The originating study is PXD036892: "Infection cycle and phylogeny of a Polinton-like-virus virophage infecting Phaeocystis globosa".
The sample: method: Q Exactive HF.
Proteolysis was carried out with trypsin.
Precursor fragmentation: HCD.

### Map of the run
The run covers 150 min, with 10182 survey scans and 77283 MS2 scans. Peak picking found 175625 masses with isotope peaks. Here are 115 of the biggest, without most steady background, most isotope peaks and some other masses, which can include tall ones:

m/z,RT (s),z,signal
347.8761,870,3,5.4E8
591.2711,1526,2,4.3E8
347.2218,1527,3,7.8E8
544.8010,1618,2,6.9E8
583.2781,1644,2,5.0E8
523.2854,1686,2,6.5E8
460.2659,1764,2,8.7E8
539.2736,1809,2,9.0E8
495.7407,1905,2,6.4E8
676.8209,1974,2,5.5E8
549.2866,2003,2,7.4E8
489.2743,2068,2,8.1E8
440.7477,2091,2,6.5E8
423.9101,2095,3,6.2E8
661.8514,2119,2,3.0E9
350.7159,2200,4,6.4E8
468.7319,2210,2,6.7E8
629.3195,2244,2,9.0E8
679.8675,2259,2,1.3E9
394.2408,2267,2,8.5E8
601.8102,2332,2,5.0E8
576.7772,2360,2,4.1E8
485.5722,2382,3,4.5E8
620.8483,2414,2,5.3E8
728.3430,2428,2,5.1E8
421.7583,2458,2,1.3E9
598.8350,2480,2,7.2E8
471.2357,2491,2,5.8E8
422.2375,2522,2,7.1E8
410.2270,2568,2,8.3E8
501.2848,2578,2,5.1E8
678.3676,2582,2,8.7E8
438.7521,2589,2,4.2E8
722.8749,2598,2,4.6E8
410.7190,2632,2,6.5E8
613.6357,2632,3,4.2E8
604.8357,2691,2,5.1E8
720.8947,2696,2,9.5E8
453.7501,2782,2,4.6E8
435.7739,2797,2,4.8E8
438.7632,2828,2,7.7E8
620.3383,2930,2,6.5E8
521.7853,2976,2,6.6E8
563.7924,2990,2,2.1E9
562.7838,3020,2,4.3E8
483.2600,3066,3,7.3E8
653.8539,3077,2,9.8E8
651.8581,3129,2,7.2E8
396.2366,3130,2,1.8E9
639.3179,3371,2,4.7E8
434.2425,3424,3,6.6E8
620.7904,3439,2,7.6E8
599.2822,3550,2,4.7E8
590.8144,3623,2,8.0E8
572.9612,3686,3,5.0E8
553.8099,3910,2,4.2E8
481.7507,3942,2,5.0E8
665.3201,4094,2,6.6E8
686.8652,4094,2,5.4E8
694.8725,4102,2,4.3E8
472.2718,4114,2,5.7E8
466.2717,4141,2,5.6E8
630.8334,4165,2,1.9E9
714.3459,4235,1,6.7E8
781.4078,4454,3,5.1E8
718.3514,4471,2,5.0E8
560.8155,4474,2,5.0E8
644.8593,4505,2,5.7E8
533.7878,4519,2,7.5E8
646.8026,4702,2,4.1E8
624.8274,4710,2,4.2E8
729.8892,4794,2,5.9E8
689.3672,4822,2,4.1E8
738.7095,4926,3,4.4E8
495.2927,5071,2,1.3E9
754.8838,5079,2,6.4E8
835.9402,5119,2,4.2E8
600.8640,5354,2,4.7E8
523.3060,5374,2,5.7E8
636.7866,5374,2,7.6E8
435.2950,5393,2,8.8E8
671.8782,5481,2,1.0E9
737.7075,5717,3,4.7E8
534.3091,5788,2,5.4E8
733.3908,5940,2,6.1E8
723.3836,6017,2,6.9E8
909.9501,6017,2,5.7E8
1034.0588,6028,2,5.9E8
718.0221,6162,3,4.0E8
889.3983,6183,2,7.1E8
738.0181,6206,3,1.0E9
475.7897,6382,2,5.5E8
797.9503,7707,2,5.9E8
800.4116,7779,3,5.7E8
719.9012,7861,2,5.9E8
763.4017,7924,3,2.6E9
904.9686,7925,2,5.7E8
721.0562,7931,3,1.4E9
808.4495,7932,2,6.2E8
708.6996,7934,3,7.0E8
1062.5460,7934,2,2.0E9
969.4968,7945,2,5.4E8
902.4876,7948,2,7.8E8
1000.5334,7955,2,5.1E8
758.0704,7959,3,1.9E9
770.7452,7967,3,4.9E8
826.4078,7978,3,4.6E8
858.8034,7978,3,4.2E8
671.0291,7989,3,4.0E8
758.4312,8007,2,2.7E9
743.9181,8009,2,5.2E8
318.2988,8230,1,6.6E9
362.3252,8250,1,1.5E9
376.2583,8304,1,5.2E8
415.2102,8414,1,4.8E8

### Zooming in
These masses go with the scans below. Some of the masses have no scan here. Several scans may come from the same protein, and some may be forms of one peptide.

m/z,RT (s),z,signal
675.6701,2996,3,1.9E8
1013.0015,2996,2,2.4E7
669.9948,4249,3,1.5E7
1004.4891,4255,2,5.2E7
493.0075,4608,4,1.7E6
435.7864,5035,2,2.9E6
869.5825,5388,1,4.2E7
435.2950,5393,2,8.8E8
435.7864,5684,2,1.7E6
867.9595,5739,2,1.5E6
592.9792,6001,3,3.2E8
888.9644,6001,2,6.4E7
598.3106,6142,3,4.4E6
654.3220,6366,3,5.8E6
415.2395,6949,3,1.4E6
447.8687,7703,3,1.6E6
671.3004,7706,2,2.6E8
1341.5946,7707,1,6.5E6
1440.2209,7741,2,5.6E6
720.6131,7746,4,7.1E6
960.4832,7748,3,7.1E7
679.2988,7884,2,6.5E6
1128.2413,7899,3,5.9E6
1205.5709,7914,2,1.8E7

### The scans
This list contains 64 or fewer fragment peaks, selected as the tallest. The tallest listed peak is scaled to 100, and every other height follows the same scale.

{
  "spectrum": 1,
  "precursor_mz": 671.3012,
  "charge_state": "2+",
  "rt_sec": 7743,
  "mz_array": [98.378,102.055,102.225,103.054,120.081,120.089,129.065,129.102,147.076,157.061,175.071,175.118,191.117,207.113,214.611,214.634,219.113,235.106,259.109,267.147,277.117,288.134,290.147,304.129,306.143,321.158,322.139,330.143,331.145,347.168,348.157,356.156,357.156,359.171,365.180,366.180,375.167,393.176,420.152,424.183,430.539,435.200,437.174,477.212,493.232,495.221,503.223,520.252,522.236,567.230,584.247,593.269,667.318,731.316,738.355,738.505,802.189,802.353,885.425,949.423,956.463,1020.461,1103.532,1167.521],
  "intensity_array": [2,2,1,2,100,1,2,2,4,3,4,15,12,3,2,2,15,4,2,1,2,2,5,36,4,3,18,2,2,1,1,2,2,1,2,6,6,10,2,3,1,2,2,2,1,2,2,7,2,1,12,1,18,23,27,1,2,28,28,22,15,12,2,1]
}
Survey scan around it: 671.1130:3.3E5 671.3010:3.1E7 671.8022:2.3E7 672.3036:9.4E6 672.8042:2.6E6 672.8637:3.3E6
Candidate sequences:
#1 SSFAFAFFM[Oxidation]DR - high
From: Tr-type G domain-containing protein (PANT1444_LOCUS10410, A0A7S0ELL7, Phaeocystis antarctica)
Peak identities: 175.118 = y1 | 290.147 = y2 | 584.247 = y4 | 731.316 = y5 | 802.353 = y6 | 949.423 = y7 | 1020.461 = y8 | 1167.521 = y9 | 175.071 = b2 | 322.139 = b3 | 393.176 = b4 | 420.152 = y3-17 | 520.252 = y4-64 | 667.318 = y5-64 | 357.156 = y5-18^2+ | 738.355 = y6-64 | 885.425 = y7-64 | 956.463 = y8-64 | 1103.532 = y9-64 | 157.061 = b2-18 | 304.129 = b3-18 | 375.167 = b4-18 | 522.236 = b5-18 | 593.269 = b6-18 | 147.076 = a2 | 365.180 = a4 | 191.117 = int. FA-28 | 207.113 = int. SF-28 | 219.113 = int. FA | 235.106 = int. SF | 288.134 = int. SFA-18 | 306.143 = int. SFA | 366.180 = int. FAF | 120.081 = imm F

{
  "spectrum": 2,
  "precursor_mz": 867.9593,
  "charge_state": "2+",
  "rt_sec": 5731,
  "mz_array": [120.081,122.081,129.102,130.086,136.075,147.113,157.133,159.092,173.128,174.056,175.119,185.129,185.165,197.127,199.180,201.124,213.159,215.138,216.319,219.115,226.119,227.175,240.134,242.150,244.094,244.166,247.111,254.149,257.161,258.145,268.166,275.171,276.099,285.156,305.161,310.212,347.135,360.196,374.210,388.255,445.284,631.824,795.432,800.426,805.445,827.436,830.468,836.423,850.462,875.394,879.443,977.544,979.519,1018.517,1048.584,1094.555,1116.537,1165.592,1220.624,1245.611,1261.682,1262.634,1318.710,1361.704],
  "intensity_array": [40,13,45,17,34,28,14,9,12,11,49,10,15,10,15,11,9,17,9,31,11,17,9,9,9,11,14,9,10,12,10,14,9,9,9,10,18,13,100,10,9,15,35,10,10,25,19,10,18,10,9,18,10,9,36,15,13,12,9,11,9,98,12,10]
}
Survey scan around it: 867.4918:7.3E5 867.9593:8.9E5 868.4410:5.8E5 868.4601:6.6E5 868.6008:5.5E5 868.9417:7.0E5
Candidate sequences:
#1 LLM[Oxidation]VPADGNFTTAIQK - high
From: Tr-type G domain-containing protein (PANT1444_LOCUS10410, A0A7S0ELL7, Phaeocystis antarctica)
Peak identities: 147.113 = y1 | 275.171 = y2 | 388.255 = y3 | 979.519 = y9 | 1094.555 = y10 | 1165.592 = y11 | 1262.634 = y12 | 631.824 = y12^2+ | 1361.704 = y13 | 227.175 = b2 | 374.210 = b3 | 129.102 = y1-18 | 130.086 = y1-17 | 257.161 = y2-18 | 258.145 = y2-17 | 1245.611 = y12-17 | 310.212 = b3-64 | 199.180 = a2 | 244.094 = int. ADG | 268.166 = int. VPA | 360.196 = int. LM[Oxidation]V | 120.081 = imm F

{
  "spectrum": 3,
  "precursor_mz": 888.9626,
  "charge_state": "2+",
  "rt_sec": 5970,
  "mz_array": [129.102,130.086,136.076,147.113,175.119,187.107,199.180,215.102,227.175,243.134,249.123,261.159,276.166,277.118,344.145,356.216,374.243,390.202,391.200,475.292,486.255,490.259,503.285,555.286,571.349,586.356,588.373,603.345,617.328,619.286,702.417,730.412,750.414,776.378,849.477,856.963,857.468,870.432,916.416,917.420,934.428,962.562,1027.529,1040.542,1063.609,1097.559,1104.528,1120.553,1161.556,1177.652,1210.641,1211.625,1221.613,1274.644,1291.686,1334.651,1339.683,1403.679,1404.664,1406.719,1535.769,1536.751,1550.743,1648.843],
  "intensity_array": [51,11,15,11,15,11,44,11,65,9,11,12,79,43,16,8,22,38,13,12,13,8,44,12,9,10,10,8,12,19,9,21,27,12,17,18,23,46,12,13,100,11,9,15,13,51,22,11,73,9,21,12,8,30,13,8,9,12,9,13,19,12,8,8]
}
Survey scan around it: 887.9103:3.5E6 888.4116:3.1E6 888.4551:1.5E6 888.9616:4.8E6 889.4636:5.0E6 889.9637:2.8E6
Candidate sequences:
#1 LLFELGGIPEREM[Oxidation]EK - high
From: Tr-type G domain-containing protein (PANT1444_LOCUS10410, A0A7S0ELL7, Phaeocystis antarctica)
Peak identities: 147.113 = y1 | 934.428 = y7 | 1104.528 = y9 | 1161.556 = y10 | 1274.644 = y11 | 1403.679 = y12 | 1550.743 = y13 | 227.175 = b2 | 374.243 = b3 | 503.285 = b4 | 730.412 = b7 | 129.102 = y1-18 | 130.086 = y1-17 | 870.432 = y7-64 | 916.416 = y7-18 | 1040.542 = y9-64 | 1097.559 = y10-64 | 1210.641 = y11-64 | 1339.683 = y12-64 | 199.180 = a2 | 475.292 = a4 | 702.417 = a7 | 856.963 = precursor-64^2+ | 390.202 = int. LFE | 857.468 = precursor-64^2+ 13C | 917.420 = y7-18 13C

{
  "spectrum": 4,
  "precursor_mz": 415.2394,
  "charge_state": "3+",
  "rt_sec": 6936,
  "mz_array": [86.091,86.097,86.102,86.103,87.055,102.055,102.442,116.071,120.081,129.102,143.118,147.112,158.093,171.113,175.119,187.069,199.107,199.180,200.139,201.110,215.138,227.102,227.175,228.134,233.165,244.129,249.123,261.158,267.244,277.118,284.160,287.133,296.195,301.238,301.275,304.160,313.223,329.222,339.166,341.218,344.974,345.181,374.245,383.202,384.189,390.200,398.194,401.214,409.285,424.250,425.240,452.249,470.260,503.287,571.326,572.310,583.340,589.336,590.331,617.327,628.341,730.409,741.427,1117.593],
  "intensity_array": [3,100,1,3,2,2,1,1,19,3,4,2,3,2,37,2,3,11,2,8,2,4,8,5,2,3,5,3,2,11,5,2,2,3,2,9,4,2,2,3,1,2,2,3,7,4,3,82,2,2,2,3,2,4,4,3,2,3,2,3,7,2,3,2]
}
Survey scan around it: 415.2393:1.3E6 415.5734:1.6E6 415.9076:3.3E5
Compared with scan 3, this peptide measures about 533.21 Da lighter. Recurring here: that scan's b2, b3, b4 and b7. Moved by the same mass: scan 3's y7 to 401.214 (y3 here), y9 to 571.326 (y5 here), y10 to 628.341 (y6 here), y11 to 741.427 (y7 here).
Candidate sequences:
#1 LLFELGGIPER - high
From: Tr-type G domain-containing protein (PANT1444_LOCUS10410, A0A7S0ELL7, Phaeocystis antarctica)
Peak identities: 175.119 = y1 | 304.160 = y2 | 401.214 = y3 | 201.110 = y3^2+ | 571.326 = y5 | 628.341 = y6 | 741.427 = y7 | 227.175 = b2 | 374.245 = b3 | 503.287 = b4 | 730.409 = b7 | 158.093 = y1-17 | 287.133 = y2-17 | 383.202 = y3-18 | 384.189 = y3-17 | 199.180 = a2 | 143.118 = int. LG-28 | 171.113 = int. LG | 199.107 = int. PE-28 | 227.102 = int. PE | 228.134 = int. LGG | 233.165 = int. LF-28 | 249.123 = int. FE-28 | 261.158 = int. LF | 277.118 = int. FE | 341.218 = int. LGGI | 390.200 = int. LFE | 86.097 = imm L/I | 102.055 = imm E | 120.081 = imm F

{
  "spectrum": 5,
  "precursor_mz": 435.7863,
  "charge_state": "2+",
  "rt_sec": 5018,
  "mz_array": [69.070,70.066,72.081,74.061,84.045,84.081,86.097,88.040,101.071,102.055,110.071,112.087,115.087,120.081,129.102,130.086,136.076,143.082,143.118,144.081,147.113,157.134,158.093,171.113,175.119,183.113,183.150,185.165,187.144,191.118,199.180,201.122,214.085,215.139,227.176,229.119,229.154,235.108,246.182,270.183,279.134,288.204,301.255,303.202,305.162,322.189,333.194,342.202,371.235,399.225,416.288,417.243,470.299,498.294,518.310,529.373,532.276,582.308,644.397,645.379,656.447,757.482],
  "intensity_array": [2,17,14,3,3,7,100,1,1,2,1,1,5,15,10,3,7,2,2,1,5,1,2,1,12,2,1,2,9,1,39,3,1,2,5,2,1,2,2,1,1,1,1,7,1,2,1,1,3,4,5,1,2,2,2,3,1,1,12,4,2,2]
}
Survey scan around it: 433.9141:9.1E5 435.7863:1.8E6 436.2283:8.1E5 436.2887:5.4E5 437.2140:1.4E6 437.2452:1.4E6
Candidate sequences:
#1 LIN[Deamidated]LLGVK - high
From: Tr-type G domain-containing protein (PANT1444_LOCUS10410, A0A7S0ELL7, Phaeocystis antarctica)
Peak identities: 147.113 = y1 | 246.182 = y2 | 303.202 = y3 | 416.288 = y4 | 529.373 = y5 | 644.397 = y6 | 757.482 = y7 | 227.176 = b2 | 342.202 = b3 | 129.102 = y1-18 | 130.086 = y1-17 | 229.154 = y2-17 | 199.180 = a2 | 143.118 = int. LG-28 | 171.113 = int. LG | 201.122 = int. IN[Deamidated]-28 | 229.119 = int. IN[Deamidated] | 270.183 = int. LGV | 399.225 = int. N[Deamidated]LLG | 72.081 = imm V | 84.081 = imm K-17 | 86.097 = imm L/I

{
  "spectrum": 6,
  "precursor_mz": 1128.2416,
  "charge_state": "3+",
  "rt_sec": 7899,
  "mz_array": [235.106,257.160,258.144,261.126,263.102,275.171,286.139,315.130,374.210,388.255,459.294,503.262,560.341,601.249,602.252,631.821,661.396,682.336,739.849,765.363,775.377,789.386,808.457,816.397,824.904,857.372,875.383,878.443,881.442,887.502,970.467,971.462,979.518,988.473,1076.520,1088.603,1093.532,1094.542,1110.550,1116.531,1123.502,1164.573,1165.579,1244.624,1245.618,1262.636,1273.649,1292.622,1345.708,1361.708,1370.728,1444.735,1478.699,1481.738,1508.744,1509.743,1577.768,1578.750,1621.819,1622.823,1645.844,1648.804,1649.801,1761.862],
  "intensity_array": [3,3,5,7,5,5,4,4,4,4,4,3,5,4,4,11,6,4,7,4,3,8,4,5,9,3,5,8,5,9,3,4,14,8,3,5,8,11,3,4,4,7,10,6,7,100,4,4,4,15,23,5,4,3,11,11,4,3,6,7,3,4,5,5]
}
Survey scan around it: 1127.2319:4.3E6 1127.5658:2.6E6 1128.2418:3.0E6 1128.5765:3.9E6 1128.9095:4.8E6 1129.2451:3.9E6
Against scan 2, this peptide measures about 1647.80 Da heavier. Shared peaks include scan 2's y2, y3, y9, y10, y11, y12, y12^2+ and y13.
Candidate sequences:
#1 DFIKNM[Oxidation]ISGAAQADVALLM[Oxidation]VPADGNFTTAIQK - high
From: Tr-type G domain-containing protein (PANT1444_LOCUS10410, A0A7S0ELL7, Phaeocystis antarctica)
Peak identities: 275.171 = y2 | 388.255 = y3 | 459.294 = y4 | 560.341 = y5 | 661.396 = y6 | 808.457 = y7 | 979.518 = y9 | 1094.542 = y10 | 1165.579 = y11 | 1262.636 = y12 | 631.821 = y12^2+ | 1361.708 = y13 | 1508.744 = y14 | 1621.819 = y15 | 263.102 = b2 | 765.363 = b6 | 878.443 = b7 | 1093.532 = b10 | 1164.573 = b11 | 1292.622 = b12 | 682.336 = b13^2+ | 1478.699 = b14 | 739.849 = b14^2+ | 1577.768 = b15 | 789.386 = b15^2+ | 1648.804 = b16 | 824.904 = b16^2+ | 1761.862 = b17 | 881.442 = b17^2+ | 257.160 = y2-18 | 258.144 = y2-17 | 1244.624 = y12-18 | 1245.618 = y12-17 | 1444.735 = y14-64 | 1076.520 = b10-17 | 816.397 = b16-17^2+ | 235.106 = a2 | 261.126 = int. M[Oxidation]I | 286.139 = int. ADV | 315.130 = int. QAD | 374.210 = int. LLM[Oxidation] | 503.262 = int. IKNM[Oxidation] | 602.252 = int. PADGNF | 1509.743 = y14 13C | 1622.823 = y15 13C | 1649.801 = b16 13C

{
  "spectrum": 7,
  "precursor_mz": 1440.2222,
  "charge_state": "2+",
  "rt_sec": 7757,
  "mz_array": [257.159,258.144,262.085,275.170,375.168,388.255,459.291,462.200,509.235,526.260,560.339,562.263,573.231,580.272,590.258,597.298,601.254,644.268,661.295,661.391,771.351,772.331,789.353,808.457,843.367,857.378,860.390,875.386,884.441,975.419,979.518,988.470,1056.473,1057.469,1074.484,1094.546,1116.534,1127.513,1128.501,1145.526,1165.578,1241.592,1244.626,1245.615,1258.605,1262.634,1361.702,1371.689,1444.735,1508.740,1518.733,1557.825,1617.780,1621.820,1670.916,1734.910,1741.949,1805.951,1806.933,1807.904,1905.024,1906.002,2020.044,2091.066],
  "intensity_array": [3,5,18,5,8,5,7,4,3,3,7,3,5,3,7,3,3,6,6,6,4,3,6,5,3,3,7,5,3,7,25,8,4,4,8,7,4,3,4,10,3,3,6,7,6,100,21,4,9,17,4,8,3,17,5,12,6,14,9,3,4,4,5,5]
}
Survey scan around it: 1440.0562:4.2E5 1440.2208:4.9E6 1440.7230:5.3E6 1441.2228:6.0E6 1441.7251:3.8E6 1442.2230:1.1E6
Against scan 6, this peptide measures about 503.27 Da lighter. Recurring here: that scan's y7, y9, y10, y11, y12, y13, y14 and y15. Shifted by that mass: that scan's b6 to 262.085 (b2 here), b7 to 375.168 (b3 here), b10 to 590.258 (b6 here), b11 to 661.295 (b7 here), b12 to 789.353 (b8 here).
Candidate sequences:
#1 NM[Oxidation]ISGAAQADVALLM[Oxidation]VPADGNFTTAIQK - high
From: Tr-type G domain-containing protein (PANT1444_LOCUS10410, A0A7S0ELL7, Phaeocystis antarctica)
Peak identities: 275.170 = y2 | 388.255 = y3 | 459.291 = y4 | 560.339 = y5 | 661.391 = y6 | 808.457 = y7 | 979.518 = y9 | 1094.546 = y10 | 1165.578 = y11 | 1262.634 = y12 | 1361.702 = y13 | 1508.740 = y14 | 1621.820 = y15 | 1734.910 = y16 | 1805.951 = y17 | 1905.024 = y18 | 2020.044 = y19 | 2091.066 = y20 | 262.085 = b2 | 375.168 = b3 | 462.200 = b4 | 590.258 = b6 | 661.295 = b7 | 789.353 = b8 | 860.390 = b9 | 975.419 = b10 | 1074.484 = b11 | 1145.526 = b12 | 1258.605 = b13 | 1371.689 = b14 | 1518.733 = b15 | 1617.780 = b16 | 257.159 = y2-18 | 258.144 = y2-17 | 1244.626 = y12-18 | 1245.615 = y12-17 | 1444.735 = y14-64 | 1557.825 = y15-64 | 1670.916 = y16-64 | 1741.949 = y17-64 | 526.260 = b6-64 | 573.231 = b6-17 | 597.298 = b7-64 | 644.268 = b7-17 | 772.331 = b8-17 | 843.367 = b9-17 | 1056.473 = b11-18 | 1127.513 = b12-18 | 1128.501 = b12-17 | 562.263 = a6 | 1057.469 = b11-18 13C

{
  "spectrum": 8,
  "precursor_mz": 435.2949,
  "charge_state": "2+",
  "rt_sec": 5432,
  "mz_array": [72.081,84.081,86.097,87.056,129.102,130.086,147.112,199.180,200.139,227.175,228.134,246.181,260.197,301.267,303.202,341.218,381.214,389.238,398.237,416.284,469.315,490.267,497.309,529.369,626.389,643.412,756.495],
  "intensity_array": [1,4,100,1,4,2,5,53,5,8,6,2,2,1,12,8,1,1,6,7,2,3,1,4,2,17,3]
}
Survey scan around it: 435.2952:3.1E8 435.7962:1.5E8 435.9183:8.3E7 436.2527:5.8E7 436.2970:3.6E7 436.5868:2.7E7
Relative to scan 5, the neutral mass is about 0.98 Da lighter. The peaks in common include that scan's b2, y1, y2, y3, y4 and y5. Moved by the same mass: that scan's b3 to 341.218, y6 to 643.412, y7 to 756.495.
Candidate sequences:
#1 LINLLGVK - high
From: Tr-type G domain-containing protein (PANT1444_LOCUS10410, A0A7S0ELL7, Phaeocystis antarctica)
Peak identities: 147.112 = y1 | 246.181 = y2 | 303.202 = y3 | 416.284 = y4 | 529.369 = y5 | 643.412 = y6 | 756.495 = y7 | 227.175 = b2 | 341.218 = b3 | 129.102 = y1-18 | 130.086 = y1-17 | 626.389 = y6-17 | 199.180 = a2 | 200.139 = int. IN-28 | 228.134 = int. IN | 398.237 = int. NLLG | 72.081 = imm V | 84.081 = imm K-17 | 86.097 = imm L/I | 87.056 = imm N

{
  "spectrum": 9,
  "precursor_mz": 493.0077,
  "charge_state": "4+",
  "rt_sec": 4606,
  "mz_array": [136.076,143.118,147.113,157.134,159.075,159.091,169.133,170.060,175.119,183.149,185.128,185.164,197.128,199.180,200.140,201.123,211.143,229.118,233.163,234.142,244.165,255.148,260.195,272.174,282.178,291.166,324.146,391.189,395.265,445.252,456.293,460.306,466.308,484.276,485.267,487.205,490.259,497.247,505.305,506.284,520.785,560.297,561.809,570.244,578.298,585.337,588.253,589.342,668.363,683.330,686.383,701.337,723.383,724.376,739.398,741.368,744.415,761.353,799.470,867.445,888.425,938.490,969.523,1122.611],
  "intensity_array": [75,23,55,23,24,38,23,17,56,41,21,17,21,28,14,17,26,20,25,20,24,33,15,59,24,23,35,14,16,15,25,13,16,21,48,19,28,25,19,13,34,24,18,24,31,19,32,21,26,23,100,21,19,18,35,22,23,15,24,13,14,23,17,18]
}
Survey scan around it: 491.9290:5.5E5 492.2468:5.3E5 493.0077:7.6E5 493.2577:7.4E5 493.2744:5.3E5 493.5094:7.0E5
Candidate sequences:
#1 WHYTIIDAPGHRDFIK - high
From: Tr-type G domain-containing protein (PANT1444_LOCUS10410, A0A7S0ELL7, Phaeocystis antarctica)
Peak identities: 147.113 = y1 | 260.195 = y2 | 969.523 = y8 | 485.267 = y8^2+ | 520.785 = y9^2+ | 578.298 = y10^2+ | 324.146 = b2 | 487.205 = b3 | 588.253 = b4 | 701.337 = b5 | 570.244 = b4-18 | 683.330 = b5-18 | 136.076 = imm Y | 159.091 = imm W

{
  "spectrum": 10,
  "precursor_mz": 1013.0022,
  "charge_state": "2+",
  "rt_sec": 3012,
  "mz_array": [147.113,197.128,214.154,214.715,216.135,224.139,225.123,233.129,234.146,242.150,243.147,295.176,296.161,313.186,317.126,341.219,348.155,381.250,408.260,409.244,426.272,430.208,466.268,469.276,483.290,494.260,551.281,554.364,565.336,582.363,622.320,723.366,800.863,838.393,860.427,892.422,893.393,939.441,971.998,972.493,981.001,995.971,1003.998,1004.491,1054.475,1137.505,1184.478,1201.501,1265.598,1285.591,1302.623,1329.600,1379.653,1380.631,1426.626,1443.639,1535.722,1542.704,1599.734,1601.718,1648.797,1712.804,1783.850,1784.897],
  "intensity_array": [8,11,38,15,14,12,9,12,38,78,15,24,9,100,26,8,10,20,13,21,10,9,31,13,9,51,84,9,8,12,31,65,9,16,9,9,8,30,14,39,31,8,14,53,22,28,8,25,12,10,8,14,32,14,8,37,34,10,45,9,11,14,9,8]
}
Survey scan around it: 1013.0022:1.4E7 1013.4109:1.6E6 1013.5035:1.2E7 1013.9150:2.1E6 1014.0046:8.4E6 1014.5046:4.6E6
Candidate sequences:
#1 QLSIGVNKMDTDTAGPYSK - high
From: Tr-type G domain-containing protein (PANT1444_LOCUS10410, A0A7S0ELL7, Phaeocystis antarctica)
Peak identities: 147.113 = y1 | 234.146 = y2 | 494.260 = y4 | 551.281 = y5 | 622.320 = y6 | 723.366 = y7 | 838.393 = y8 | 939.441 = y9 | 1054.475 = y10 | 1783.850 = y17 | 892.422 = y17^2+ | 242.150 = b2 | 1302.623 = b12 | 216.135 = y2-18 | 224.139 = b2-18 | 225.123 = b2-17 | 214.154 = a2 | 1003.998 = precursor-18^2+ | 1004.491 = precursor-17^2+ | 243.147 = int. NK | 348.155 = int. PYS

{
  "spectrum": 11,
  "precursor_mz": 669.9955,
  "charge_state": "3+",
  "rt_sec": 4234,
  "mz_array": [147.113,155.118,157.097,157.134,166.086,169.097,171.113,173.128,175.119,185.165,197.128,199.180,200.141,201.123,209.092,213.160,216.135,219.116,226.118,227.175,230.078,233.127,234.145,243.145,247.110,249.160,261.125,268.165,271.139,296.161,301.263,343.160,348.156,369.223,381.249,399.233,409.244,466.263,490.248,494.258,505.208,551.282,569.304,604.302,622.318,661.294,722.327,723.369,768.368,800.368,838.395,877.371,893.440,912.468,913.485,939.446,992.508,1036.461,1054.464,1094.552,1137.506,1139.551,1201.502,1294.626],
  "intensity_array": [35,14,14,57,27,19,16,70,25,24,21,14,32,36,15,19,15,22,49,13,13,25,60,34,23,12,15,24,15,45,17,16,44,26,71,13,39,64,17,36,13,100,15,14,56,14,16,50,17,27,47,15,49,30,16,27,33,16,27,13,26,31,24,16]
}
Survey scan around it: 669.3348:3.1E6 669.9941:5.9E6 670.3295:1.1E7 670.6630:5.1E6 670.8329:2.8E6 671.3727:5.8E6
Relative to scan 10, this peptide measures about 17.03 Da lighter. Recurring here: scan 10's y2, y4, y5, y6, y7, y8, y9 and y10.
Candidate sequences:
#1 [Gln->pyro-Glu]-QLSIGVNKMDTDTAGPYSK - high
From: Tr-type G domain-containing protein (PANT1444_LOCUS10410, A0A7S0ELL7, Phaeocystis antarctica)
Peak identities: 147.113 = y1 | 234.145 = y2 | 494.258 = y4 | 551.282 = y5 | 622.318 = y6 | 723.369 = y7 | 838.395 = y8 | 939.446 = y9 | 1054.464 = y10 | 216.135 = y2-18 | 604.302 = y6-18 | 1036.461 = y10-18 | 197.128 = a2 | 226.118 = int. AGP | 271.139 = int. GVN | 348.156 = int. PYS | 399.233 = int. GVNK

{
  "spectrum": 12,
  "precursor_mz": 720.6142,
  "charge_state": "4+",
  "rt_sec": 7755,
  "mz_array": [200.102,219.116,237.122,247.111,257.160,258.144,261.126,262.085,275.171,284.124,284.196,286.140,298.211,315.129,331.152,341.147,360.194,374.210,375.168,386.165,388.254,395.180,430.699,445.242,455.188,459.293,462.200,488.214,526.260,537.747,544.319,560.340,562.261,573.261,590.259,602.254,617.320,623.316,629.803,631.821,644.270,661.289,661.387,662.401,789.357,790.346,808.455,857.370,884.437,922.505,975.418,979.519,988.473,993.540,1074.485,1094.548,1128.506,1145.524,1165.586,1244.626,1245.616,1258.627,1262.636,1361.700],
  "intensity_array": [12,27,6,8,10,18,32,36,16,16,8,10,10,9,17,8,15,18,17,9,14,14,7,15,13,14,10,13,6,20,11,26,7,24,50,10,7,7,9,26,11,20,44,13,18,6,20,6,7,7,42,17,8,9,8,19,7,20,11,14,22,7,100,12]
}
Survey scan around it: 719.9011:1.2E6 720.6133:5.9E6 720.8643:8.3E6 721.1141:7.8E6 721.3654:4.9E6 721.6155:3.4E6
Same neutral mass as scan 7, in a different charge state and at about the same time. Recurring here: that scan's y5, y6, y7, y9, y10, y11, y12 and y13.
Candidate sequences:
#1 NM[Oxidation]ISGAAQADVALLM[Oxidation]VPADGNFTTAIQK - high
From: Tr-type G domain-containing protein (PANT1444_LOCUS10410, A0A7S0ELL7, Phaeocystis antarctica)
Peak identities: 275.171 = y2 | 388.254 = y3 | 459.293 = y4 | 560.340 = y5 | 661.387 = y6 | 808.455 = y7 | 922.505 = y8 | 979.519 = y9 | 1094.548 = y10 | 1165.586 = y11 | 1262.636 = y12 | 631.821 = y12^2+ | 1361.700 = y13 | 262.085 = b2 | 375.168 = b3 | 462.200 = b4 | 590.259 = b6 | 789.357 = b8 | 975.418 = b10 | 1074.485 = b11 | 1145.524 = b12 | 257.160 = y2-18 | 258.144 = y2-17 | 1244.626 = y12-18 | 1245.616 = y12-17 | 526.260 = b6-64 | 644.270 = b7-17 | 1128.506 = b12-17 | 562.261 = a6 | 200.102 = int. AQ | 219.116 = int. M[Oxidation]V-28 | 247.111 = int. M[Oxidation]V | 261.126 = int. M[Oxidation]I | 284.124 = int. PAD | 284.196 = int. VAL | 286.140 = int. ADV | 298.211 = int. ALL | 315.129 = int. QAD | 341.147 = int. PADG | 360.194 = int. LM[Oxidation]V | 374.210 = int. LLM[Oxidation] | 386.165 = int. AQAD | 455.188 = int. PADGN | 602.254 = int. PADGNF

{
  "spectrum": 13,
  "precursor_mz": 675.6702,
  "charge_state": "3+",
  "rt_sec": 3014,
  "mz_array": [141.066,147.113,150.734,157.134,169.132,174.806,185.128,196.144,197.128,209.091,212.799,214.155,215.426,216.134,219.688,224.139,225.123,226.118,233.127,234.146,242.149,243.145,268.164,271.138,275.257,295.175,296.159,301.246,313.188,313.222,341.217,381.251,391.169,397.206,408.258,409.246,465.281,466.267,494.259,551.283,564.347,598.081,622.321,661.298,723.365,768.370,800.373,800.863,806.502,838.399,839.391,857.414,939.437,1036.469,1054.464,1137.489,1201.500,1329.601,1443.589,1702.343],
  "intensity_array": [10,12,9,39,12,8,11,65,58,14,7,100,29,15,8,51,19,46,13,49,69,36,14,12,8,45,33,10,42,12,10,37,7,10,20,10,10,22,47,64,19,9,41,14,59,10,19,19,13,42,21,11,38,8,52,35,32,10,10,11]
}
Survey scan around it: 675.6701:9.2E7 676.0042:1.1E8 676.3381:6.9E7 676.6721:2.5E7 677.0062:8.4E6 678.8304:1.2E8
The same neutral mass as scan 10, at another charge and at about the same time. Shared peaks include scan 10's y2, y4, y5, y6, y7, y8, y9 and y10.
Candidate sequences:
#1 QLSIGVNKMDTDTAGPYSK - high
From: Tr-type G domain-containing protein (PANT1444_LOCUS10410, A0A7S0ELL7, Phaeocystis antarctica)
Peak identities: 147.113 = y1 | 234.146 = y2 | 397.206 = y3 | 494.259 = y4 | 551.283 = y5 | 622.321 = y6 | 723.365 = y7 | 838.399 = y8 | 939.437 = y9 | 1054.464 = y10 | 242.149 = b2 | 216.134 = y2-18 | 1036.469 = y10-18 | 224.139 = b2-18 | 225.123 = b2-17 | 214.155 = a2 | 226.118 = int. AGP | 243.145 = int. NK | 271.138 = int. GVN

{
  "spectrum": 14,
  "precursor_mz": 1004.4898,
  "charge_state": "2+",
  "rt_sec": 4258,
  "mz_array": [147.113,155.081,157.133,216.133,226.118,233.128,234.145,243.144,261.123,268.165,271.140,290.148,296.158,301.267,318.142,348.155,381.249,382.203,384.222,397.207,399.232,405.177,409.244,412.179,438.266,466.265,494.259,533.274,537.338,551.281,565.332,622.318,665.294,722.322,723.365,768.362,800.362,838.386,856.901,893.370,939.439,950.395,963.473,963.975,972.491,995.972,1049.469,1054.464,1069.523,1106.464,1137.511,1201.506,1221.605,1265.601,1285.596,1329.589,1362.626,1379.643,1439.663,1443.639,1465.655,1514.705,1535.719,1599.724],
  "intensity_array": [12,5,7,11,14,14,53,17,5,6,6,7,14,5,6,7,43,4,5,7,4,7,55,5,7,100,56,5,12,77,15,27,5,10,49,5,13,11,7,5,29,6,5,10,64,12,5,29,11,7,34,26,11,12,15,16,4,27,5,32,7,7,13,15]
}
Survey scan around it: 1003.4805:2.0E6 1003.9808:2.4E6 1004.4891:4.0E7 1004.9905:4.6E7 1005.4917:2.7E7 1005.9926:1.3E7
The same neutral mass as scan 11, at another charge and at about the same time. Shared peaks include that scan's y2, y4, y5, y6, y7, y8, y9 and y10.
Candidate sequences:
#1 [Gln->pyro-Glu]-QLSIGVNKMDTDTAGPYSK - high
From: Tr-type G domain-containing protein (PANT1444_LOCUS10410, A0A7S0ELL7, Phaeocystis antarctica)
Peak identities: 147.113 = y1 | 234.145 = y2 | 397.207 = y3 | 494.259 = y4 | 551.281 = y5 | 622.318 = y6 | 723.365 = y7 | 838.386 = y8 | 939.439 = y9 | 1054.464 = y10 | 1069.523 = b10 | 1285.596 = b12 | 1514.705 = b15 | 216.133 = y2-18 | 533.274 = y5-18 | 995.972 = precursor-17^2+ | 226.118 = int. AGP | 271.140 = int. GVN | 318.142 = int. GPY | 348.155 = int. PYS | 384.222 = int. IGVN | 399.232 = int. GVNK | 405.177 = int. GPYS

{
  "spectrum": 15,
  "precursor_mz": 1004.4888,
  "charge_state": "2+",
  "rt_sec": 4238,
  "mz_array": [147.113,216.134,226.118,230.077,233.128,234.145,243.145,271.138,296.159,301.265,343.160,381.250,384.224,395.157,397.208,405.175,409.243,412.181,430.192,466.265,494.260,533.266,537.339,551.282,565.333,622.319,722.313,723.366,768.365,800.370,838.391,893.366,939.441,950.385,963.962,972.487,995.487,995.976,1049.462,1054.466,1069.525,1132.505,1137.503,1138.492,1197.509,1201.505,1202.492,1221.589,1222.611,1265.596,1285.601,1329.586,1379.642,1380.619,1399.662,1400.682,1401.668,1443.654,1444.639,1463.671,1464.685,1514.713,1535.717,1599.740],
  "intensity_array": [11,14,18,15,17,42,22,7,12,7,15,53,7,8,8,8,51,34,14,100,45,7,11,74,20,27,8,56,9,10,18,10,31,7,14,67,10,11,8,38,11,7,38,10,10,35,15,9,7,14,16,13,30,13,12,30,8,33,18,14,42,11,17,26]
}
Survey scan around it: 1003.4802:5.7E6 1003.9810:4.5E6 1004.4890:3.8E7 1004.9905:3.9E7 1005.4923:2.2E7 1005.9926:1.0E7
Same neutral mass as scan 11, at another charge and at about the same time. The peaks in common include that scan's y2, y4, y5, y6, y7, y8, y9 and y10.
Candidate sequences:
#1 [Gln->pyro-Glu]-QLSIGVNKMDTDTAGPYSK - high
From: Tr-type G domain-containing protein (PANT1444_LOCUS10410, A0A7S0ELL7, Phaeocystis antarctica)
Peak identities: 147.113 = y1 | 234.145 = y2 | 397.208 = y3 | 494.260 = y4 | 551.282 = y5 | 622.319 = y6 | 723.366 = y7 | 838.391 = y8 | 939.441 = y9 | 1054.466 = y10 | 1069.525 = b10 | 1285.601 = b12 | 1514.713 = b15 | 216.134 = y2-18 | 533.266 = y5-18 | 995.487 = precursor-18^2+ | 995.976 = precursor-17^2+ | 226.118 = int. AGP | 271.138 = int. GVN | 384.224 = int. IGVN | 405.175 = int. GPYS

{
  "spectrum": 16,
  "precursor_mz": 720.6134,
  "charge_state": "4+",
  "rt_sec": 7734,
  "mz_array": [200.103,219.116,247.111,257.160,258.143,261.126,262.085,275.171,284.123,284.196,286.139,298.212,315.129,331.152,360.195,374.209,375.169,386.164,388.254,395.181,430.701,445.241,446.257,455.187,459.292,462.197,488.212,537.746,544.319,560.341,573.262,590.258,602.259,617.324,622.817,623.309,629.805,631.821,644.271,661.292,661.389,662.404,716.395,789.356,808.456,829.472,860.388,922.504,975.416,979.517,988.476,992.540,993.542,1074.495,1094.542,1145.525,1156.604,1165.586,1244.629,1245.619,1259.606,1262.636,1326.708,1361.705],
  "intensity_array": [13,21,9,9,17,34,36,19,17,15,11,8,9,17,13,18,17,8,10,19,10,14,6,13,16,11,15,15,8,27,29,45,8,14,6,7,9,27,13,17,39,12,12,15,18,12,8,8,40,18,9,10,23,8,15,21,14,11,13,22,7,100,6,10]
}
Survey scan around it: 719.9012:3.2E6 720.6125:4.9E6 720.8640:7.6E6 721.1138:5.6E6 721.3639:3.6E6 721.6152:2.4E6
The same precursor as scan 12 and at about the same time. The peaks in common include scan 12's y7, y8, y9, y10, y11, y12, y12^2+ and y13.
Candidate sequences:
#1 NM[Oxidation]ISGAAQADVALLM[Oxidation]VPADGNFTTAIQK - high
From: Tr-type G domain-containing protein (PANT1444_LOCUS10410, A0A7S0ELL7, Phaeocystis antarctica)
Peak identities: 275.171 = y2 | 388.254 = y3 | 459.292 = y4 | 560.341 = y5 | 661.389 = y6 | 808.456 = y7 | 922.504 = y8 | 979.517 = y9 | 1094.542 = y10 | 1165.586 = y11 | 1262.636 = y12 | 631.821 = y12^2+ | 1361.705 = y13 | 262.085 = b2 | 375.169 = b3 | 462.197 = b4 | 590.258 = b6 | 661.292 = b7 | 789.356 = b8 | 860.388 = b9 | 975.416 = b10 | 1074.495 = b11 | 1145.525 = b12 | 257.160 = y2-18 | 258.143 = y2-17 | 1244.629 = y12-18 | 1245.619 = y12-17 | 622.817 = y12-18^2+ | 623.309 = y12-17^2+ | 644.271 = b7-17 | 200.103 = int. AQ | 219.116 = int. M[Oxidation]V-28 | 247.111 = int. M[Oxidation]V | 261.126 = int. M[Oxidation]I | 284.123 = int. PAD | 284.196 = int. VAL | 286.139 = int. ADV | 298.212 = int. ALL | 315.129 = int. QAD | 360.195 = int. LM[Oxidation]V | 374.209 = int. LLM[Oxidation] | 386.164 = int. AQAD | 455.187 = int. PADGN | 602.259 = int. PADGNF

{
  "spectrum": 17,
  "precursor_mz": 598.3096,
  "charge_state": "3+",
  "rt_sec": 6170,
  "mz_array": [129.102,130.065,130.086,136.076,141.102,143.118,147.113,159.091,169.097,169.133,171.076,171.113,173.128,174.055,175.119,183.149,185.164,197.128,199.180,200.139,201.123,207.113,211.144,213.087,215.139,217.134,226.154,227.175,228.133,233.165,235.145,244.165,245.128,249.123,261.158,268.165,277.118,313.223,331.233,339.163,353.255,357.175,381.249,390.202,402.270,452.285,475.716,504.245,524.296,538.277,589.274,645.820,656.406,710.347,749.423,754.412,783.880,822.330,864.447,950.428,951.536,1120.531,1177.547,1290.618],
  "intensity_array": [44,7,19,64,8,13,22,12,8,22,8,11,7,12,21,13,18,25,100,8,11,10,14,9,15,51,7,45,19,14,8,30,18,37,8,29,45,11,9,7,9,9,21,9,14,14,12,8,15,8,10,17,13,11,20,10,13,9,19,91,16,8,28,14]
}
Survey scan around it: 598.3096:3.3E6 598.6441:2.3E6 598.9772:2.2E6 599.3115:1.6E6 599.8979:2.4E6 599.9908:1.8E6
Compared with scan 3, this peptide measures about 16.00 Da heavier. Shared peaks include scan 3's b2 and y1. Shifted by that mass: that scan's y7 to 950.428, y9 to 1120.531, y10 to 1177.547, y11 to 1290.618.
Candidate sequences:
#1 LLFELGGIPEREM[Dioxidation]EK - fairly high
From: Tr-type G domain-containing protein (PANT1444_LOCUS10410, A0A7S0ELL7, Phaeocystis antarctica)
Peak identities: 147.113 = y1 | 950.428 = y7 | 475.716 = y7^2+ | 1120.531 = y9 | 1177.547 = y10 | 589.274 = y10^2+ | 1290.618 = y11 | 645.820 = y11^2+ | 710.347 = y12^2+ | 783.880 = y13^2+ | 227.175 = b2 | 129.102 = y1-18 | 130.086 = y1-17 | 199.180 = a2 | 228.133 = int. LGG | 268.165 = int. GIP | 357.175 = int. ELGG | 390.202 = int. LFE

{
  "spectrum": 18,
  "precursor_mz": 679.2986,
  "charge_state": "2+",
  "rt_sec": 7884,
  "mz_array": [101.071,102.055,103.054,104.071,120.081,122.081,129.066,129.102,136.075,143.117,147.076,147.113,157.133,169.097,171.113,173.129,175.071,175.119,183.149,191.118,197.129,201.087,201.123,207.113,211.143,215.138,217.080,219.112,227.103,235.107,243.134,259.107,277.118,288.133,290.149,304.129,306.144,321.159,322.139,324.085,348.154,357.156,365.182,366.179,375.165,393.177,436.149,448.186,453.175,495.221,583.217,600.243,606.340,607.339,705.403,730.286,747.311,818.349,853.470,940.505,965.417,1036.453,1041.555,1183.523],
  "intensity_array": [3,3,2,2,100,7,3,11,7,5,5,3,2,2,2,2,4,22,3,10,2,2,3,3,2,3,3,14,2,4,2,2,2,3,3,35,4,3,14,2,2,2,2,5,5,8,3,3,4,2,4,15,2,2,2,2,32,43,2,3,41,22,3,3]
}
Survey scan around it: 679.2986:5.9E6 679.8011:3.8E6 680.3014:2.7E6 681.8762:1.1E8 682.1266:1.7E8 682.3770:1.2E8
Against scan 1, this peptide measures about 15.99 Da heavier. The peaks in common include that scan's b2, b3, b4, y1 and y2. Moved by the same mass: scan 1's y4 to 600.243, y5 to 747.311, y6 to 818.349, y7 to 965.417, y8 to 1036.453.
Candidate sequences:
#1 SSFAFAFFM[Dioxidation]DR - fairly high
From: Tr-type G domain-containing protein (PANT1444_LOCUS10410, A0A7S0ELL7, Phaeocystis antarctica)
Peak identities: 175.119 = y1 | 290.149 = y2 | 453.175 = y3 | 600.243 = y4 | 747.311 = y5 | 818.349 = y6 | 965.417 = y7 | 1036.453 = y8 | 1183.523 = y9 | 175.071 = b2 | 322.139 = b3 | 393.177 = b4 | 436.149 = y3-17 | 583.217 = y4-17 | 730.286 = y5-17 | 304.129 = b3-18 | 375.165 = b4-18 | 147.076 = a2 | 365.182 = a4 | 191.118 = int. FA-28 | 207.113 = int. SF-28 | 219.112 = int. FA | 235.107 = int. SF | 288.133 = int. SFA-18 | 306.144 = int. SFA | 366.179 = int. FAF | 120.081 = imm F

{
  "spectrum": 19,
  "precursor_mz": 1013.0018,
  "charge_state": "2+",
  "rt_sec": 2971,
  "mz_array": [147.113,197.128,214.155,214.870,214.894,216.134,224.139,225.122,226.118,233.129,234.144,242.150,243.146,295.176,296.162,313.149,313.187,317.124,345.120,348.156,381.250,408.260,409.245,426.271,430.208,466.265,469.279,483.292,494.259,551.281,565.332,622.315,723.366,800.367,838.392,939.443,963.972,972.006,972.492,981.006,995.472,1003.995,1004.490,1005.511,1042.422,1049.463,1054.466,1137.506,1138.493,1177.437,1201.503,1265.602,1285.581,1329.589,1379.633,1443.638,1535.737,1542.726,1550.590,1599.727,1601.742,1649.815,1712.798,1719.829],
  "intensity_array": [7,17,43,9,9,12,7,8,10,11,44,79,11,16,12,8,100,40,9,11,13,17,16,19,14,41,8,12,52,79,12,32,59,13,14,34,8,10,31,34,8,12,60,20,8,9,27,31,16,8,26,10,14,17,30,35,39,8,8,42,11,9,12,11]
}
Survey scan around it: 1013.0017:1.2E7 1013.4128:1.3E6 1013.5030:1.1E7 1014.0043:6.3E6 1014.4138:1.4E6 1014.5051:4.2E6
Same neutral mass as scan 13, in a different charge state. Recurring here: that scan's y2, y4, y5, y6, y7, y8, y9 and y10.
Candidate sequences:
#1 QLSIGVNKMDTDTAGPYSK - high
From: Tr-type G domain-containing protein (PANT1444_LOCUS10410, A0A7S0ELL7, Phaeocystis antarctica)
Peak identities: 147.113 = y1 | 234.144 = y2 | 494.259 = y4 | 551.281 = y5 | 622.315 = y6 | 723.366 = y7 | 838.392 = y8 | 939.443 = y9 | 1054.466 = y10 | 242.150 = b2 | 216.134 = y2-18 | 224.139 = b2-18 | 225.122 = b2-17 | 214.155 = a2 | 1003.995 = precursor-18^2+ | 1004.490 = precursor-17^2+ | 226.118 = int. AGP | 348.156 = int. PYS

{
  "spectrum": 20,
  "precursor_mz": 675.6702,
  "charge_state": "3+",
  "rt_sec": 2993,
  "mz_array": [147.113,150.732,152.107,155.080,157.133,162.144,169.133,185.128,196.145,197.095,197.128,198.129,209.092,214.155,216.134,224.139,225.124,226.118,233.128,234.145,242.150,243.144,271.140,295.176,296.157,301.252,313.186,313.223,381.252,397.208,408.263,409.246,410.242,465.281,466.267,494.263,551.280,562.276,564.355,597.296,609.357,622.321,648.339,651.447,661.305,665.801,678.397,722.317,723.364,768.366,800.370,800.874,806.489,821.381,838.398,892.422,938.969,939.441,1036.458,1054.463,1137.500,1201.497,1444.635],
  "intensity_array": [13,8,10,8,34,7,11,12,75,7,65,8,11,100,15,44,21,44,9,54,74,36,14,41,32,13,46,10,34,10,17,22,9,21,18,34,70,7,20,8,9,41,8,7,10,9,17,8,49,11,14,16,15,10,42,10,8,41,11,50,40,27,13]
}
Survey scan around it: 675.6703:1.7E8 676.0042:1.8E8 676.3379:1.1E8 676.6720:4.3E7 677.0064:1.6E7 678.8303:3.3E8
Same precursor as scan 13 and at about the same time. Shared peaks include scan 13's y3, y4, y5, y6, y7, y8, y9 and y10.
Candidate sequences:
#1 QLSIGVNKMDTDTAGPYSK - high
From: Tr-type G domain-containing protein (PANT1444_LOCUS10410, A0A7S0ELL7, Phaeocystis antarctica)
Peak identities: 147.113 = y1 | 234.145 = y2 | 397.208 = y3 | 494.263 = y4 | 551.280 = y5 | 622.321 = y6 | 723.364 = y7 | 838.398 = y8 | 939.441 = y9 | 1054.463 = y10 | 892.422 = y17^2+ | 242.150 = b2 | 216.134 = y2-18 | 821.381 = y8-17 | 1036.458 = y10-18 | 224.139 = b2-18 | 225.124 = b2-17 | 214.155 = a2 | 155.080 = int. GP | 226.118 = int. AGP | 243.144 = int. NK | 271.140 = int. GVN

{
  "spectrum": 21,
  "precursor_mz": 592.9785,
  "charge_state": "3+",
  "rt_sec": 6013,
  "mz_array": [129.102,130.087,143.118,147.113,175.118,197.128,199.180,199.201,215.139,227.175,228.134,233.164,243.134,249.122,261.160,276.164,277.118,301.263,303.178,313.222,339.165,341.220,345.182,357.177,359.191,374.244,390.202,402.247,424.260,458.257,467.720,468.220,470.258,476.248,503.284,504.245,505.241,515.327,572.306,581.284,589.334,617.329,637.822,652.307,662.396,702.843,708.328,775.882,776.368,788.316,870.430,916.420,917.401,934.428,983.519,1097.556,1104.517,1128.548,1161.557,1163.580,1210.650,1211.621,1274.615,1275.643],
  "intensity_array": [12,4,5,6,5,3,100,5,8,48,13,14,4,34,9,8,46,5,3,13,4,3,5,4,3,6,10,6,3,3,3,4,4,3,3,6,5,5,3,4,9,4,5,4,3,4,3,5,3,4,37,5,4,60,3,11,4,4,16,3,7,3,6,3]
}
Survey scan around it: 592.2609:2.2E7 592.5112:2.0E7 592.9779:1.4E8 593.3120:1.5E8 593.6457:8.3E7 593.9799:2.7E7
Same neutral mass as scan 3, in a different charge state. The peaks in common include that scan's b2, b3, b4, y1, y7, y9 and y10.
Candidate sequences:
#1 LLFELGGIPEREM[Oxidation]EK - high
From: Tr-type G domain-containing protein (PANT1444_LOCUS10410, A0A7S0ELL7, Phaeocystis antarctica)
Peak identities: 147.113 = y1 | 708.328 = y5 | 934.428 = y7 | 467.720 = y7^2+ | 1104.517 = y9 | 1161.557 = y10 | 581.284 = y10^2+ | 637.822 = y11^2+ | 775.882 = y13^2+ | 227.175 = b2 | 374.244 = b3 | 503.284 = b4 | 129.102 = y1-18 | 130.087 = y1-17 | 359.191 = y3-64 | 870.430 = y7-64 | 916.420 = y7-18 | 917.401 = y7-17 | 983.519 = y8-64 | 1097.556 = y10-64 | 199.180 = a2 | 215.139 = int. EL-28 | 228.134 = int. LGG | 233.164 = int. LF-28 | 243.134 = int. EL | 249.122 = int. FE-28 | 261.160 = int. LF | 277.118 = int. FE | 341.220 = int. LGGI | 357.177 = int. ELGG | 390.202 = int. LFE

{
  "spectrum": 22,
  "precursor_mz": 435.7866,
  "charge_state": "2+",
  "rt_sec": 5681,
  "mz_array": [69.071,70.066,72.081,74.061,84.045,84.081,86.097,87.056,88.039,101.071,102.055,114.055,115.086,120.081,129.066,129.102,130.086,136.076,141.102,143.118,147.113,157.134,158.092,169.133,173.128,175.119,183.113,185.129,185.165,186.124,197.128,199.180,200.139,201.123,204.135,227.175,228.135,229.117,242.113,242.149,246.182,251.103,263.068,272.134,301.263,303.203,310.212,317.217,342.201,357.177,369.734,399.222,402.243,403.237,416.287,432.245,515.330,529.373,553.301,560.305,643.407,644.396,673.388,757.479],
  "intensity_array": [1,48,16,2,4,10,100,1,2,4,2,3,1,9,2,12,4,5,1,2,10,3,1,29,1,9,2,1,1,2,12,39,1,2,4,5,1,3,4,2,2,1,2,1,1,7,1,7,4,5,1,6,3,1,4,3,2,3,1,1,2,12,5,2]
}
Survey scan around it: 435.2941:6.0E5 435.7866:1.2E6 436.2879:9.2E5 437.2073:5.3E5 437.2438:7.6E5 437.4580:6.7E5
The same precursor as scan 5, but 11 min later. Recurring here: that scan's b3, y1, y2, y3, y4, y5, y6 and y7.
Candidate sequences:
#1 LIN[Deamidated]LLGVK - high
From: Tr-type G domain-containing protein (PANT1444_LOCUS10410, A0A7S0ELL7, Phaeocystis antarctica)
Peak identities: 147.113 = y1 | 246.182 = y2 | 303.203 = y3 | 416.287 = y4 | 529.373 = y5 | 644.396 = y6 | 757.479 = y7 | 227.175 = b2 | 342.201 = b3 | 129.102 = y1-18 | 130.086 = y1-17 | 199.180 = a2 | 201.123 = int. IN[Deamidated]-28 | 229.117 = int. IN[Deamidated] | 399.222 = int. N[Deamidated]LLG | 72.081 = imm V | 84.081 = imm K-17 | 86.097 = imm L/I

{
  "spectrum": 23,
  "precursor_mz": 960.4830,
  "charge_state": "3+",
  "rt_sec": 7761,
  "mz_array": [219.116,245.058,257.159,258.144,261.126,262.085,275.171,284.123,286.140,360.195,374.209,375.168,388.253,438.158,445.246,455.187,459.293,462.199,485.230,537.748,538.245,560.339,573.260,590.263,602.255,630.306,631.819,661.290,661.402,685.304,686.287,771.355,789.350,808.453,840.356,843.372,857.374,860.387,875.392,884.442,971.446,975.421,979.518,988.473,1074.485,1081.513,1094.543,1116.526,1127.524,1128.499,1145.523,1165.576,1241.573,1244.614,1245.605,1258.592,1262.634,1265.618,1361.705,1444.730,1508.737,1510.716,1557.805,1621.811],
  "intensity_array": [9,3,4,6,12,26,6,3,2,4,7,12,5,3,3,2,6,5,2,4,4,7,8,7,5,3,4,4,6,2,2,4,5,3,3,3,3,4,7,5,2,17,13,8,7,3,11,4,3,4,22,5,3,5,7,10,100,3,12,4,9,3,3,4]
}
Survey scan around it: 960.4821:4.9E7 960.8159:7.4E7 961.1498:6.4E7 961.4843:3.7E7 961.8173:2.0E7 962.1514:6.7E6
The same neutral mass as scan 12, at another charge and at about the same time. The peaks in common include that scan's y5, y7, y9, y10, y11, y12, y12^2+ and y13.
Candidate sequences:
#1 NM[Oxidation]ISGAAQADVALLM[Oxidation]VPADGNFTTAIQK - high
From: Tr-type G domain-containing protein (PANT1444_LOCUS10410, A0A7S0ELL7, Phaeocystis antarctica)
Peak identities: 275.171 = y2 | 388.253 = y3 | 459.293 = y4 | 560.339 = y5 | 808.453 = y7 | 979.518 = y9 | 1094.543 = y10 | 1165.576 = y11 | 1262.634 = y12 | 631.819 = y12^2+ | 1361.705 = y13 | 1508.737 = y14 | 1621.811 = y15 | 262.085 = b2 | 375.168 = b3 | 462.199 = b4 | 590.263 = b6 | 661.290 = b7 | 789.350 = b8 | 860.387 = b9 | 975.421 = b10 | 1074.485 = b11 | 1145.523 = b12 | 1258.592 = b13 | 257.159 = y2-18 | 258.144 = y2-17 | 1244.614 = y12-18 | 1245.605 = y12-17 | 1444.730 = y14-64 | 245.058 = b2-17 | 843.372 = b9-17 | 1127.524 = b12-18 | 1128.499 = b12-17 | 1241.573 = b13-17 | 261.126 = int. M[Oxidation]I | 284.123 = int. PAD | 286.140 = int. ADV | 360.195 = int. LM[Oxidation]V | 374.209 = int. LLM[Oxidation] | 445.246 = int. ALLM[Oxidation] | 455.187 = int. PADGN | 602.255 = int. PADGNF

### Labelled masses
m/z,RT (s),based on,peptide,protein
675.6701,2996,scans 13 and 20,QLSIGVNKMDTDTAGPYSK,Tr-type G domain-containing protein (A0A7S0ELL7)
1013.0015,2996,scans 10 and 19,QLSIGVNKMDTDTAGPYSK,Tr-type G domain-containing protein (A0A7S0ELL7)
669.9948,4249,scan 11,[Gln->pyro-Glu]-QLSIGVNKMDTDTAGPYSK,Tr-type G domain-containing protein (A0A7S0ELL7)
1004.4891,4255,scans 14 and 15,[Gln->pyro-Glu]-QLSIGVNKMDTDTAGPYSK,Tr-type G domain-containing protein (A0A7S0ELL7)
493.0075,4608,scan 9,WHYTIIDAPGHRDFIK,Tr-type G domain-containing protein (A0A7S0ELL7)
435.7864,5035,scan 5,LIN[Deamidated]LLGVK,Tr-type G domain-containing protein (A0A7S0ELL7)
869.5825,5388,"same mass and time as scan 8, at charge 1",LINLLGVK,Tr-type G domain-containing protein (A0A7S0ELL7)
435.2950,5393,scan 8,LINLLGVK,Tr-type G domain-containing protein (A0A7S0ELL7)
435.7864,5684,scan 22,LIN[Deamidated]LLGVK,Tr-type G domain-containing protein (A0A7S0ELL7)
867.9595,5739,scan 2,LLM[Oxidation]VPADGNFTTAIQK,Tr-type G domain-containing protein (A0A7S0ELL7)
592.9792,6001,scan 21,LLFELGGIPEREM[Oxidation]EK,Tr-type G domain-containing protein (A0A7S0ELL7)
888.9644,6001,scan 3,LLFELGGIPEREM[Oxidation]EK,Tr-type G domain-containing protein (A0A7S0ELL7)
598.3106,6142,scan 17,LLFELGGIPEREM[Dioxidation]EK,Tr-type G domain-containing protein (A0A7S0ELL7)
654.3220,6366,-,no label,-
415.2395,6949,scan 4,LLFELGGIPER,Tr-type G domain-containing protein (A0A7S0ELL7)
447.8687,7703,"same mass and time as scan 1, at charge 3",SSFAFAFFM[Oxidation]DR,Tr-type G domain-containing protein (A0A7S0ELL7)
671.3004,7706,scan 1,SSFAFAFFM[Oxidation]DR,Tr-type G domain-containing protein (A0A7S0ELL7)
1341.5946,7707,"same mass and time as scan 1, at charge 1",SSFAFAFFM[Oxidation]DR,Tr-type G domain-containing protein (A0A7S0ELL7)
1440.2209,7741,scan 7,NM[Oxidation]ISGAAQADVALLM[Oxidation]VPADGNFTTAIQK,Tr-type G domain-containing protein (A0A7S0ELL7)
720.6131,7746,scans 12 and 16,NM[Oxidation]ISGAAQADVALLM[Oxidation]VPADGNFTTAIQK,Tr-type G domain-containing protein (A0A7S0ELL7)
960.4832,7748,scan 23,NM[Oxidation]ISGAAQADVALLM[Oxidation]VPADGNFTTAIQK,Tr-type G domain-containing protein (A0A7S0ELL7)
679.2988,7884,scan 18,SSFAFAFFM[Dioxidation]DR,Tr-type G domain-containing protein (A0A7S0ELL7)
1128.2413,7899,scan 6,DFIKNM[Oxidation]ISGAAQADVALLM[Oxidation]VPADGNFTTAIQK,Tr-type G domain-containing protein (A0A7S0ELL7)
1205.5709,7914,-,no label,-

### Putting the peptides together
- Scans 1, 2, 3, 4, 5, 6, 7, 8, 9, 10, 11, 12, 13, 14, 15, 16, 17, 18, 19, 20, 21, 22 and 23: 9 peptides of Tr-type G domain-containing protein (PANT1444_LOCUS10410, A0A7S0ELL7, Phaeocystis antarctica). These scans cover residues 28-42, 53-63, 86-129 and 147-173 of its 479 residues.